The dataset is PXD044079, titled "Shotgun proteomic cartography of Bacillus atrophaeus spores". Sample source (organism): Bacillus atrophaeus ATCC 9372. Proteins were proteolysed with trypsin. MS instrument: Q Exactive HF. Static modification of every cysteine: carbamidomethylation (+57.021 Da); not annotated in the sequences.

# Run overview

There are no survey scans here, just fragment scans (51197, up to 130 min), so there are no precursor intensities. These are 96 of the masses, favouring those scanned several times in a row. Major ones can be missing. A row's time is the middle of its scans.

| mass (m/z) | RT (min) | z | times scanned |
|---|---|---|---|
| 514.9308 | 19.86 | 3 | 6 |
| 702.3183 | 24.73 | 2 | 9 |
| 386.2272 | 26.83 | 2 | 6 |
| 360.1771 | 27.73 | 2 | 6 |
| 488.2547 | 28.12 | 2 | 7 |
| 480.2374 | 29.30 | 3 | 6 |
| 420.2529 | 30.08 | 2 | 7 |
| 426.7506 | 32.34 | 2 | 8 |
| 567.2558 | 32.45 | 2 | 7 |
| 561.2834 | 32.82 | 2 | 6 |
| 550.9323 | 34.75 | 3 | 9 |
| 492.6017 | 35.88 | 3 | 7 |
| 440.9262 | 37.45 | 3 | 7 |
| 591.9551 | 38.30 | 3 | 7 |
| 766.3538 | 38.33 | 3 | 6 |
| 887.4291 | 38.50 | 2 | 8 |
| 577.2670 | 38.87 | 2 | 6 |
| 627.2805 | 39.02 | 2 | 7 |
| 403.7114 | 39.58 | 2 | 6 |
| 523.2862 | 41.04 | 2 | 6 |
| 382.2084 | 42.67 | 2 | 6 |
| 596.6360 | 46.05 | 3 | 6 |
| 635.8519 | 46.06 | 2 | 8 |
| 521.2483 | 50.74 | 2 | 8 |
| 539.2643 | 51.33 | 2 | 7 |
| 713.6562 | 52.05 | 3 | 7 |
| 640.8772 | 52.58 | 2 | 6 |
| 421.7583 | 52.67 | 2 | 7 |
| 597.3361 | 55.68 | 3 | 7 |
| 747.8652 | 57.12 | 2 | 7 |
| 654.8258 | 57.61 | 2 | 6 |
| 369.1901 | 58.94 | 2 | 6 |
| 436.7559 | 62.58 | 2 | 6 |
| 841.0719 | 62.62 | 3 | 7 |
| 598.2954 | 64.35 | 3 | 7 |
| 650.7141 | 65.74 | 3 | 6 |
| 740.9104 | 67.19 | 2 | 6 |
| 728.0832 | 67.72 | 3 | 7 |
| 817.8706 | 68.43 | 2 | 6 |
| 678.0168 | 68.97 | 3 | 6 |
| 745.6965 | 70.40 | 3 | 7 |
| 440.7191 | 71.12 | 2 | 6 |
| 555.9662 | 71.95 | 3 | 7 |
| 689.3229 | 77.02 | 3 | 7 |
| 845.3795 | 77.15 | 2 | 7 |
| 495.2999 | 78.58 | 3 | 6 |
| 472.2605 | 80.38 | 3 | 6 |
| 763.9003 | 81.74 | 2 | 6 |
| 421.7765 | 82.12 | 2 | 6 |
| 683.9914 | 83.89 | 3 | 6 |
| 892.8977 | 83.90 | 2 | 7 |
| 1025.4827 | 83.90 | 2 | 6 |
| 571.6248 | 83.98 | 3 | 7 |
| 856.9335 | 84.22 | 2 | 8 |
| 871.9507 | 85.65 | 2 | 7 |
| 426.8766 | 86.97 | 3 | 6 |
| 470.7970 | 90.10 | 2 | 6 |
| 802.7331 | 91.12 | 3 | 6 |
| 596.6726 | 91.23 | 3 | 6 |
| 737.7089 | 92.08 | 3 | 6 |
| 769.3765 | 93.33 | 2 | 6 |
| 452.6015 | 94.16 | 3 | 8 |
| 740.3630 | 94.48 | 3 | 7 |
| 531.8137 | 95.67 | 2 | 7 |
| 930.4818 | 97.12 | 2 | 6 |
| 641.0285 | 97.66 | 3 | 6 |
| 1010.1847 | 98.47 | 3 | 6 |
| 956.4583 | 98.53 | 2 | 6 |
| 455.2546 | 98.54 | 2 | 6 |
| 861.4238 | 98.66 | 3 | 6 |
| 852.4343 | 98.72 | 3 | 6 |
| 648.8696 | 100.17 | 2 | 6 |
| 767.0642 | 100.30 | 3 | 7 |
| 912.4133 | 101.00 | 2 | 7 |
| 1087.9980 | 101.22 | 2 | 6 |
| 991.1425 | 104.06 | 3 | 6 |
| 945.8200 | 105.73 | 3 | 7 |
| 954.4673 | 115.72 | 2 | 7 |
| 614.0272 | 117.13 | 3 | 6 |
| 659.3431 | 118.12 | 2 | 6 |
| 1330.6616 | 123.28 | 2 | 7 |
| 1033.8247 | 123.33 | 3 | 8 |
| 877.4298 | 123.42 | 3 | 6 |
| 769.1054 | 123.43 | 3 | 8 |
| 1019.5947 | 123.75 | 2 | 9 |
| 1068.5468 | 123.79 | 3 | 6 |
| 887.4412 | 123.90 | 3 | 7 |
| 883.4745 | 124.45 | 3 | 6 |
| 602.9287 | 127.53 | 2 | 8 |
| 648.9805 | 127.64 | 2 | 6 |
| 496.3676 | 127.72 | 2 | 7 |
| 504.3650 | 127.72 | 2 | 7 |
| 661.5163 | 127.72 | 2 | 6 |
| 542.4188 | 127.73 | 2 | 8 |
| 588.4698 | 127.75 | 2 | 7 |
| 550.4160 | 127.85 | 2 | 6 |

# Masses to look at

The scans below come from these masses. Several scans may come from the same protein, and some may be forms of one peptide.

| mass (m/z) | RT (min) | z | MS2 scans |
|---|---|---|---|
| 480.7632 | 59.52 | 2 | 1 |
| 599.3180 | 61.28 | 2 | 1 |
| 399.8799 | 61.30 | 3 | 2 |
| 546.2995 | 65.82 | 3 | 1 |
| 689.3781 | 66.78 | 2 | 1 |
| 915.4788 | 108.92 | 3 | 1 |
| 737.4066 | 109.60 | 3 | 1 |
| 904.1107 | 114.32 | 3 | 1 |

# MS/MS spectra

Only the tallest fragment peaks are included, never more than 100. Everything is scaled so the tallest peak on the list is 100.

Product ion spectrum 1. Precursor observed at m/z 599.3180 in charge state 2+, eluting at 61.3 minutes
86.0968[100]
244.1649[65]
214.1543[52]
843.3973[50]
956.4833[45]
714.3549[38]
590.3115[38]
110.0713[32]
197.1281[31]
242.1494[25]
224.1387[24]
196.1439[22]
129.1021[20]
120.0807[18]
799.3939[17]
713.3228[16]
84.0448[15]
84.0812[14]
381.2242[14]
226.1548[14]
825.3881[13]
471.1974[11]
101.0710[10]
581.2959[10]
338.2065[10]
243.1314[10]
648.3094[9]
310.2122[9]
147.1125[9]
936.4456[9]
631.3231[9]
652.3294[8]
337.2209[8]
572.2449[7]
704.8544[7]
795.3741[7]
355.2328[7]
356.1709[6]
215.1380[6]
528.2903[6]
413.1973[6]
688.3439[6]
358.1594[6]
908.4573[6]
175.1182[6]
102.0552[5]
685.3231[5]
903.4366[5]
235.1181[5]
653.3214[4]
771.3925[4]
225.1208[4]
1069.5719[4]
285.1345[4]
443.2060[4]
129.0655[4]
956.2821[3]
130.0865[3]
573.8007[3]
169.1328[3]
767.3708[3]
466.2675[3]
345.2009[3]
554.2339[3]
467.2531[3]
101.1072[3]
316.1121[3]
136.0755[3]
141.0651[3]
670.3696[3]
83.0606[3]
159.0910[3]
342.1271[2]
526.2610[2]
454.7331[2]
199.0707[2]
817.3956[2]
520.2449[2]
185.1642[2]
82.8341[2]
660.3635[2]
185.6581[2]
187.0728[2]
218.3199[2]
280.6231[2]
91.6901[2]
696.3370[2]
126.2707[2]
Matched peaks: y1 (147.1125), y2 (244.1649), y3 (381.2242), y4 (528.2903), y6 (714.3549), y7 (843.3973), y8 (956.4833), y9 (1069.5719), b2 (242.1494), b3 (355.2328), b9^2+ (526.2610), y1-18 (129.1021), y1-17 (130.0865), y2-18 (226.1548), y7-18 (825.3881), y7-18^2+ (413.1973), b2-18 (224.1387), b2-17 (225.1208), b3-18 (337.2209), b3-17 (338.2065), b4-18 (466.2675), b4-17 (467.2531), b5-18 (581.2959), b6-18 (652.3294), b7-18 (799.3939), b8-18 (936.4456), a1 (101.0710), a2 (214.1543), precursor-18^2+ (590.3115), internal-DA (187.0728), internal-IE-28 (215.1380), internal-HP (235.1181), internal-IE (243.1314), internal-FH (285.1345), internal-EDA (316.1121), internal-AFH (356.1709), internal-IED (358.1594), internal-DAFH (471.1974), imm. E-18 (84.0448), imm. K-17 (84.0812), imm. L/I (86.0968), imm. K (101.1072), imm. E (102.0552), imm. H (110.0713), imm. F (120.0807)
Sequences that fit:
1. QLIEDAFHPK	very high
From: DegV family protein (BATR1942_03170, A0ABM5LUK0)

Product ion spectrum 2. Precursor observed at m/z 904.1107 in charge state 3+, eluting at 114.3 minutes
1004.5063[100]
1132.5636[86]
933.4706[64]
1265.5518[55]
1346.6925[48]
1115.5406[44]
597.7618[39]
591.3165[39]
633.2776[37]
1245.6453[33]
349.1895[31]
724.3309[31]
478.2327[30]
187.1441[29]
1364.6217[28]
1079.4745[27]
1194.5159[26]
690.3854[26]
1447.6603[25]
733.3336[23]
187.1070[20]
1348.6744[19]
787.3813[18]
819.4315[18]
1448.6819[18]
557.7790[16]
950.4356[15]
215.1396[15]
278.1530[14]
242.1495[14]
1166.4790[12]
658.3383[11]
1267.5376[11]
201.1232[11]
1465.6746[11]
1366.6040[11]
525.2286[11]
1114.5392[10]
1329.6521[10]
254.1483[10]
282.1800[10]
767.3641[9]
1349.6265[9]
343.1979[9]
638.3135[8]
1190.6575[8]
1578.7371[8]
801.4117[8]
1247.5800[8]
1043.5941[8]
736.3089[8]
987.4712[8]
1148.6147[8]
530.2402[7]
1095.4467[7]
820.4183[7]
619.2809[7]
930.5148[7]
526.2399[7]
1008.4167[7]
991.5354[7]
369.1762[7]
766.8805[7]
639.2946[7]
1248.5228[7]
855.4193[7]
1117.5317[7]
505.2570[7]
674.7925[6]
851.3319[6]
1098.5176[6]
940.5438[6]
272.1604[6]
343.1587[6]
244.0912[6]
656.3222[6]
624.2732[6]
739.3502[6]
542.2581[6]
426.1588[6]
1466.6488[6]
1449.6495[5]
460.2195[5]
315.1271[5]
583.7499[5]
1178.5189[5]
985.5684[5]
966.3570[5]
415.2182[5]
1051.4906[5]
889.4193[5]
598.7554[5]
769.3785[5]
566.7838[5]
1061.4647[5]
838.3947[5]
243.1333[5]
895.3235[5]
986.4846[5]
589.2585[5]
Matched peaks: y2 (278.1530), y3 (349.1895), y4 (478.2327), y5 (591.3165), y6 (690.3854), y7 (819.4315), y8 (933.4706), y9 (1004.5063), y10 (1132.5636), y10^2+ (566.7838), y11 (1245.6453), y12 (1346.6925), b2 (187.1070), b4 (415.2182), b5 (530.2402), b6 (658.3383), b7 (787.3813), b8 (950.4356), b9 (1079.4745), b10 (1194.5159), b10^2+ (597.7618), b11 (1265.5518), b11^2+ (633.2776), b12 (1364.6217), b13 (1465.6746), b13^2+ (733.3336), b14 (1578.7371), b16^2+ (889.4193), y4-18 (460.2195), y7-18 (801.4117), y9-18 (986.4846), y9-17 (987.4712), y10-18 (1114.5392), y10-17 (1115.5406), y10-18^2+ (557.7790), y12-17 (1329.6521), b3-18 (282.1800), b7-18 (769.3785), b9-18 (1061.4647), b11-17 (1248.5228), b11-18^2+ (624.2732), b13-18 (1447.6603), b13-18^2+ (724.3309), b19-18^2+ (1051.4906), internal-TI-28 (187.1441), internal-SL (201.1232), internal-TI (215.1396), internal-IQ (242.1495), internal-LE (243.1333), internal-NE (244.0912), internal-AVT-18 (254.1483), internal-AVT (272.1604), internal-ANE (315.1271), internal-NEV (343.1587), internal-TIQ (343.1979)
Sequences that fit:
1. VSLDDKEYEDAVTIQANEVLEAMK	very high
From: DegV family protein (BATR1942_03170, A0ABM5LUK0)

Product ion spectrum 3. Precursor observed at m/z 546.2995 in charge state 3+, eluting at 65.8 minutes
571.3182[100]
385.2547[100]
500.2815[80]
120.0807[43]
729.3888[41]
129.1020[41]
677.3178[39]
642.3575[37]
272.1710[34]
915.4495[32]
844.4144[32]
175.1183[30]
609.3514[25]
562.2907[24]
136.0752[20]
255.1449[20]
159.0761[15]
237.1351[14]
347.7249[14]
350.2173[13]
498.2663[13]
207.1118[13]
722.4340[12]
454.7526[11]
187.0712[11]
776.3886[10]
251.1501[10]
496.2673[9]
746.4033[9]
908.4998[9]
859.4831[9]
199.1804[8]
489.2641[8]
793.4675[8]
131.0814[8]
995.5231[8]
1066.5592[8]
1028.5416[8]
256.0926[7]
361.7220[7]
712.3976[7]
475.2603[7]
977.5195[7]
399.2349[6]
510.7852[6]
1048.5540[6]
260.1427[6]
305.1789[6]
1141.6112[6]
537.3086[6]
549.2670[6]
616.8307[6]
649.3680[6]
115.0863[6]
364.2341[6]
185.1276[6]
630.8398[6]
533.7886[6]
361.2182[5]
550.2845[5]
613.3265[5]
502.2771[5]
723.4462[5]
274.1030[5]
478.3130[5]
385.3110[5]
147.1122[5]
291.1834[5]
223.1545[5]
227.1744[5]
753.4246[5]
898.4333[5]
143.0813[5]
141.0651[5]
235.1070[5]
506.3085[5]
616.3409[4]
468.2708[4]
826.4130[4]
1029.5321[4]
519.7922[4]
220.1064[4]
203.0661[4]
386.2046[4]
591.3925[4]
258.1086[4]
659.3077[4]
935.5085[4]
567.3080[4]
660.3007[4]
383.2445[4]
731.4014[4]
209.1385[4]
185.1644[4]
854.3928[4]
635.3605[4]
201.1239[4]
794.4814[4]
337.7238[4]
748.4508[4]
Matched peaks: y1 (175.1183), y2 (272.1710), y3 (385.2547), y4 (500.2815), y5 (571.3182), y6 (642.3575), y7 (729.3888), y8 (844.4144), y9 (915.4495), y10 (1028.5416), y11 (1141.6112), y14^2+ (753.4246), b2 (260.1427), b4 (496.2673), b5 (609.3514), b5^2+ (305.1789), b6 (722.4340), b6^2+ (361.7220), b7 (793.4675), b8 (908.4998), b8^2+ (454.7526), b9 (995.5231), b9^2+ (498.2663), b10 (1066.5592), b10^2+ (533.7886), y2-17 (255.1449), y8-18 (826.4130), y9-17 (898.4333), y12-18^2+ (630.8398), b9-18 (977.5195), b9-18^2+ (489.2641), b10-18 (1048.5540), a4 (468.2708), internal-AA-28 (115.0863), internal-SA-28 (131.0814), internal-SA-18 (141.0651), internal-AA (143.0813), internal-SA (159.0761), internal-IA (185.1276), internal-AD (187.0712), internal-LI-28 (199.1804), internal-DS (203.0661), internal-VH-28 (209.1385), internal-HL-28 (223.1545), internal-LI (227.1744), internal-VH (237.1351), internal-HL (251.1501), internal-ADS-18 (256.0926), internal-AAD (258.1086), internal-ADS (274.1030), internal-VHL (350.2173), internal-HLI (364.2341), internal-KVHL (478.3130)
Sequences that fit:
1. MKVHLIADSAADLPR	very high
From: DegV family protein (BATR1942_03170, A0ABM5LUK0)

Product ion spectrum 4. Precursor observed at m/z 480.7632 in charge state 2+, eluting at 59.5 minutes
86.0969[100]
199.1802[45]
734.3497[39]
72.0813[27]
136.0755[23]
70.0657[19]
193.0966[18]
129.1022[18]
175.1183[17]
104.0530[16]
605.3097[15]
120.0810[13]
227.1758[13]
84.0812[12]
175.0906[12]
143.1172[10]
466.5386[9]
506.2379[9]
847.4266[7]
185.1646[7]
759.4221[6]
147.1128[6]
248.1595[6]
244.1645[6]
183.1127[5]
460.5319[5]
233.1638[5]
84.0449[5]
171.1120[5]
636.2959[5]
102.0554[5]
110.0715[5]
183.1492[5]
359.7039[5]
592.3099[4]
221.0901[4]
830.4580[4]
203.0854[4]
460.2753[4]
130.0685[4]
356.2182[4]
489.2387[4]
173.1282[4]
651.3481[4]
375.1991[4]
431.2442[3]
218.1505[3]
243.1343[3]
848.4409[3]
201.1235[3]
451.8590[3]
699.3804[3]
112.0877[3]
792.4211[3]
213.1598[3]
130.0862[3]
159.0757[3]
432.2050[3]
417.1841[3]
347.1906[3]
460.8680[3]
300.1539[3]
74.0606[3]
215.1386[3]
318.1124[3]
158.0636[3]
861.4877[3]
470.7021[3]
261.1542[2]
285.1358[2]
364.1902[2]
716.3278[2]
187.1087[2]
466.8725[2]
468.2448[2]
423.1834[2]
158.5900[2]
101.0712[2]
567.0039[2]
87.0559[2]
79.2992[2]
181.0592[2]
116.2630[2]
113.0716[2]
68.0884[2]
Matched peaks: y1 (175.1183), y3 (375.1991), y4 (506.2379), y5 (605.3097), y6 (734.3497), y7 (847.4266), b2 (227.1758), b3 (356.2182), a2 (199.1802), internal-IE-28 (215.1386), internal-IE (243.1343), imm. V (72.0813), imm. E-18 (84.0449), imm. L/I (86.0969), imm. E (102.0554), imm. M (104.0530), imm. R-17 (112.0877)
Sequences that fit:
1. IIEVMAER	very high
From: DegV family protein (BATR1942_03170, A0ABM5LUK0)
Likely interfering peptide: MADAILEAK, 2+, precursor 481.25. Ions: y1 (147.1128), b2 (203.0854), y2 (218.1505), b3 (318.1124), y3 (347.1906), y4 (460.2753), y7 (759.4221), y8 (830.4580)

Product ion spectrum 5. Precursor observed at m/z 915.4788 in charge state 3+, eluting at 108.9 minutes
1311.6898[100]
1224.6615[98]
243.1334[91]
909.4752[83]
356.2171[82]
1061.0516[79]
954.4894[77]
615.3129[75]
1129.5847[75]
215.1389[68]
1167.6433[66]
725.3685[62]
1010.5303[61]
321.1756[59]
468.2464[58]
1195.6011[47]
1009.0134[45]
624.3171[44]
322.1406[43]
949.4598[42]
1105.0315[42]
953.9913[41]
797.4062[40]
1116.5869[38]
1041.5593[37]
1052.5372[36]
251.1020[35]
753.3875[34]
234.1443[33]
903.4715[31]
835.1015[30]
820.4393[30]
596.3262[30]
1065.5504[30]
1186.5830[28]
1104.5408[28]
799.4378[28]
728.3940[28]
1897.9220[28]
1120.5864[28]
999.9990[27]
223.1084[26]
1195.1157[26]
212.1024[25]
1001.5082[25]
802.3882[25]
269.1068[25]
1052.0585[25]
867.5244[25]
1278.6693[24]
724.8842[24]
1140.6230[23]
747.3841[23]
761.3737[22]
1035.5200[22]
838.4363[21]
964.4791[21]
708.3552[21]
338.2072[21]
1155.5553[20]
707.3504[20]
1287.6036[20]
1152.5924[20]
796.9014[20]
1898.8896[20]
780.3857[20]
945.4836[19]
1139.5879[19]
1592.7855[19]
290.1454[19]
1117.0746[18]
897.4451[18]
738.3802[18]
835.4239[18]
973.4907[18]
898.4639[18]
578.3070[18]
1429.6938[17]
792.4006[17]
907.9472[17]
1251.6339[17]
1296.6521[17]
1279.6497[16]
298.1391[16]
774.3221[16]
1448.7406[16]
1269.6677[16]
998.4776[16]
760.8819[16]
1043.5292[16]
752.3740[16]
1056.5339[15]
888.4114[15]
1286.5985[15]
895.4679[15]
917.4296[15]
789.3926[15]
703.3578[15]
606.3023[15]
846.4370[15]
Matched peaks: y2 (234.1443), y3 (321.1756), y4 (468.2464), y5 (615.3129), y6 (728.3940), y7 (799.4378), y11 (1167.6433), y12 (1224.6615), y13 (1311.6898), y14 (1448.7406), y14^2+ (724.8842), y16 (1592.7855), y16^2+ (796.9014), y17^2+ (846.4370), y20^2+ (953.9913), y21^2+ (1010.5303), y22^2+ (1061.0516), y23^2+ (1129.5847), y24^2+ (1195.1157), y25^2+ (1251.6339), b2 (243.1334), b3 (356.2171), b5 (624.3171), b6 (725.3685), b7 (838.4363), b8 (895.4679), b11 (1152.5924), b13 (1296.6521), b15^2+ (760.8819), b16^2+ (789.3926), b20^2+ (973.4907), b21^2+ (1009.0134), b22^2+ (1065.5504), y20-17^2+ (945.4836), y21-18^2+ (1001.5082), y22-18^2+ (1052.0585), y22-17^2+ (1052.5372), y23-18^2+ (1120.5864), y24-17^2+ (1186.5830), b3-18 (338.2072), b5-18 (606.3023), b6-18 (707.3504), b7-18 (820.4393), b9-18 (964.4791), b10-18 (1035.5200), b13-18 (1278.6693), b14-18^2+ (708.3552), b16-18^2+ (780.3857), b19-18^2+ (907.9472), b21-18^2+ (999.9990), b22-18^2+ (1056.5339), a2 (215.1389), precursor-18^3+ (909.4752), internal-GPG (212.1024), internal-MH (269.1068), internal-FSS (322.1406), y20^2+ 13C (954.4894)
Sequences that fit:
1. EIIMHTIGSAVGSHSGPGTLAIFFSSK	very high
From: DegV family protein (BATR1942_03170, A0ABM5LUK0)

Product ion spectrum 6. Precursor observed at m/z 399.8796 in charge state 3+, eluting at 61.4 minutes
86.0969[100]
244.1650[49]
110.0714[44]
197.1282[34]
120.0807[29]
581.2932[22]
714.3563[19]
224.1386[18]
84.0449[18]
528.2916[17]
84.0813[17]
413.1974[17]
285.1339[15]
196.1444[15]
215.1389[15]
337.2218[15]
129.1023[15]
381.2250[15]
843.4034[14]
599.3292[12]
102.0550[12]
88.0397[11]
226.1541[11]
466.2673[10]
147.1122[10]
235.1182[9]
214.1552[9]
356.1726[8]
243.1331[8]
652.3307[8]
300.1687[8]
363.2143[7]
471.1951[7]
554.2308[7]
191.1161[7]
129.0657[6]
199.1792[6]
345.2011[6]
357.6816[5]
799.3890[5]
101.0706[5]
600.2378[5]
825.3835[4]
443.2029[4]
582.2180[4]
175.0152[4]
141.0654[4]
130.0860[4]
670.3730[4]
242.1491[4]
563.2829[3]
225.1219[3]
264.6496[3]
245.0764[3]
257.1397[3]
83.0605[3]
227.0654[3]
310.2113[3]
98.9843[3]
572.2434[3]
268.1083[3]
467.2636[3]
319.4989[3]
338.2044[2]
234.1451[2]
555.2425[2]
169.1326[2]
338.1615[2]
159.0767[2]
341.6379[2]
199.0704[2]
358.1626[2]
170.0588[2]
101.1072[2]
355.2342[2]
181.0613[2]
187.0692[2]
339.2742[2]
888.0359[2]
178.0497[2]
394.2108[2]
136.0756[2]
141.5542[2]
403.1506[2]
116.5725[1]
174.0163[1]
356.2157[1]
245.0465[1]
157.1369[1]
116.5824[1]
Same neutral mass as scan 1, in a different charge state and at about the same time. Recurring here: that scan's b2, b3, y1, y2, y3, y4, y6 and y7.
Matched peaks: y1 (147.1122), y2 (244.1650), y3 (381.2250), y3^2+ (191.1161), y4 (528.2916), y4^2+ (264.6496), y5 (599.3292), y5^2+ (300.1687), y6 (714.3563), y6^2+ (357.6816), y7 (843.4034), y8^3+ (319.4989), b2 (242.1491), b3 (355.2342), y1-18 (129.1023), y1-17 (130.0860), y2-18 (226.1541), y3-18 (363.2143), y7-18 (825.3835), y7-18^2+ (413.1974), b2-18 (224.1386), b2-17 (225.1219), b3-18 (337.2218), b3-17 (338.2044), b4-18 (466.2673), b5-18 (581.2932), b6-18 (652.3307), b7-18 (799.3890), a1 (101.0706), a2 (214.1552), internal-DA-28 (159.0767), internal-DA (187.0692), internal-IE-28 (215.1389), internal-ED-18 (227.0654), internal-HP (235.1182), internal-IE (243.1331), internal-ED (245.0764), internal-FH-28 (257.1397), internal-FH (285.1339), internal-AFH (356.1726), internal-LIE (356.2157), internal-IED (358.1626), internal-DAFH (471.1951), imm. E-18 (84.0449), imm. K-17 (84.0813), imm. L/I (86.0969), imm. D (88.0397), imm. K (101.1072), imm. E (102.0550), imm. H (110.0714), imm. F (120.0807)
Sequences that fit:
1. QLIEDAFHPK	very high
From: DegV family protein (BATR1942_03170, A0ABM5LUK0)

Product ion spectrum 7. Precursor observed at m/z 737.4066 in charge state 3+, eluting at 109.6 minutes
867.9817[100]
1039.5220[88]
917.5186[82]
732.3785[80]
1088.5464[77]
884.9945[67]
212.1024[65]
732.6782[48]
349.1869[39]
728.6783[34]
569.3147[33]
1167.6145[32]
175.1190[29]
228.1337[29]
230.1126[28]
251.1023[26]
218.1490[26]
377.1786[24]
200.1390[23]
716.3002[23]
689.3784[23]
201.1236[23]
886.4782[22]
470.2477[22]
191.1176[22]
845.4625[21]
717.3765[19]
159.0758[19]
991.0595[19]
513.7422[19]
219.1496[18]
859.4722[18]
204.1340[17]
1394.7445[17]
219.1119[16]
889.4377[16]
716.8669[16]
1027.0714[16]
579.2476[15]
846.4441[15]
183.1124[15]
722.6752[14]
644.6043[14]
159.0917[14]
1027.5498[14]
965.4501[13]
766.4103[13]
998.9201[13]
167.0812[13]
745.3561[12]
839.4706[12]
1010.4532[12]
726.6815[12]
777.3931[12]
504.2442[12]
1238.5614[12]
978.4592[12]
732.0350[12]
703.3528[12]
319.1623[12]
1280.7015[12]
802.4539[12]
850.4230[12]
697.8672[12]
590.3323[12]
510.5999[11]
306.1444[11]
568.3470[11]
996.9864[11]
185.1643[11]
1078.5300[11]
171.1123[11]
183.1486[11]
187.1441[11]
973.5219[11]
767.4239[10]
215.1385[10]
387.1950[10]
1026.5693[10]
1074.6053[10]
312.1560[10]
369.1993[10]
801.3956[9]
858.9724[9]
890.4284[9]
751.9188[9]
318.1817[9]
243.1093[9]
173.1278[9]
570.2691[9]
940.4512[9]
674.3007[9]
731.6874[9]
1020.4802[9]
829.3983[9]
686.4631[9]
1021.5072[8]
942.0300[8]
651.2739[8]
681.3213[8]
Matched peaks: y2 (204.1340), y3 (319.1623), y5 (579.2476), y6 (716.3002), y7 (829.3983), y9 (1039.5220), y10 (1167.6145), y11 (1280.7015), y12 (1394.7445), y12^2+ (697.8672), y15^2+ (839.4706), y16^2+ (867.9817), y17^2+ (917.5186), y18^2+ (991.0595), y19^2+ (1026.5693), b2 (159.0758), b3 (230.1126), b4 (377.1786), y9-18 (1021.5072), y14-17^2+ (802.4539), y16-18^2+ (858.9724), y16-17^2+ (859.4722), b3-18 (212.1024), a4 (349.1869), internal-GGL (228.1337), internal-SAF (306.1444), internal-AFV (318.1817), y19^2+ 13C (1027.0714)
Sequences that fit:
1. ASAFVGGLLNIKPLLHMEDGK	very high
From: DegV family protein (BATR1942_03170, A0ABM5LUK0)
Likely interfering peptide: DYNQVKDFIDQIYVTHGR, 3+, precursor 737.70. Ions: y1 (175.1190), y3 (369.1993), y4 (470.2477), y5 (569.3147), y6 (732.3785), y7 (845.4625), y8 (973.5219), b8 (1010.4532), y9 (1088.5464), b10 (1238.5614)

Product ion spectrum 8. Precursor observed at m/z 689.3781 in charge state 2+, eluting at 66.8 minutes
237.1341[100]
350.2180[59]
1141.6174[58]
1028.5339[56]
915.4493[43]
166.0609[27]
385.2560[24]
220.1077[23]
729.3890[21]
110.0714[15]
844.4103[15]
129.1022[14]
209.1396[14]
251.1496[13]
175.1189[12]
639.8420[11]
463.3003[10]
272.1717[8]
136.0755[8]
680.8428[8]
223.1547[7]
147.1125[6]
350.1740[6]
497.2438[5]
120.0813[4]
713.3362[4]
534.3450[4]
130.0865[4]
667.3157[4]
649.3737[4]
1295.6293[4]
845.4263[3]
Relative to scan 3, the neutral mass is about 259.14 Da lighter. Recurring here: that scan's y1, y2, y3, y7, y8, y9, y10 and y11. Shifted by that mass: that scan's b4 to 237.1341 (b2 here), b5 to 350.2180 (b3 here), b6 to 463.3003 (b4 here), b7 to 534.3450 (b5 here), b8 to 649.3737 (b6 here).
Matched peaks: y1 (175.1189), y2 (272.1717), y3 (385.2560), y7 (729.3890), y8 (844.4103), y9 (915.4493), y10 (1028.5339), y11 (1141.6174), y12^2+ (639.8420), b2 (237.1341), b3 (350.2180), b4 (463.3003), b5 (534.3450), b6 (649.3737), a2 (209.1396), internal-HL-28 (223.1547), internal-HL (251.1496), imm. H (110.0714)
Sequences that fit:
1. VHLIADSAADLPR	very high
From: DegV family protein (BATR1942_03170, A0ABM5LUK0)

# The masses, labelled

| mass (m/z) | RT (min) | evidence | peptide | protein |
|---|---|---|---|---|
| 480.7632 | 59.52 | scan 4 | IIEVMAER | DegV family protein (A0ABM5LUK0) |
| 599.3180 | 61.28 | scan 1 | QLIEDAFHPK | DegV family protein (A0ABM5LUK0) |
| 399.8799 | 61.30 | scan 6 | QLIEDAFHPK | DegV family protein (A0ABM5LUK0) |
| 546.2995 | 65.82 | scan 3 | MKVHLIADSAADLPR | DegV family protein (A0ABM5LUK0) |
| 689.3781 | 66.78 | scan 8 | VHLIADSAADLPR | DegV family protein (A0ABM5LUK0) |
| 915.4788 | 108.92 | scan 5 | EIIMHTIGSAVGSHSGPGTLAIFFSSK | DegV family protein (A0ABM5LUK0) |
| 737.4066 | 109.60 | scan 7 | ASAFVGGLLNIKPLLHMEDGK | DegV family protein (A0ABM5LUK0) |
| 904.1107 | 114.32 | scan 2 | VSLDDKEYEDAVTIQANEVLEAMK | DegV family protein (A0ABM5LUK0) |

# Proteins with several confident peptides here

- Scans 1, 2, 3, 4, 5, 6, 7 and 8: 7 peptides of DegV family protein (BATR1942_03170, A0ABM5LUK0). These scans cover residues 1-15, 30-53, 178-198, 215-222 and 247-283 of its 284 residues.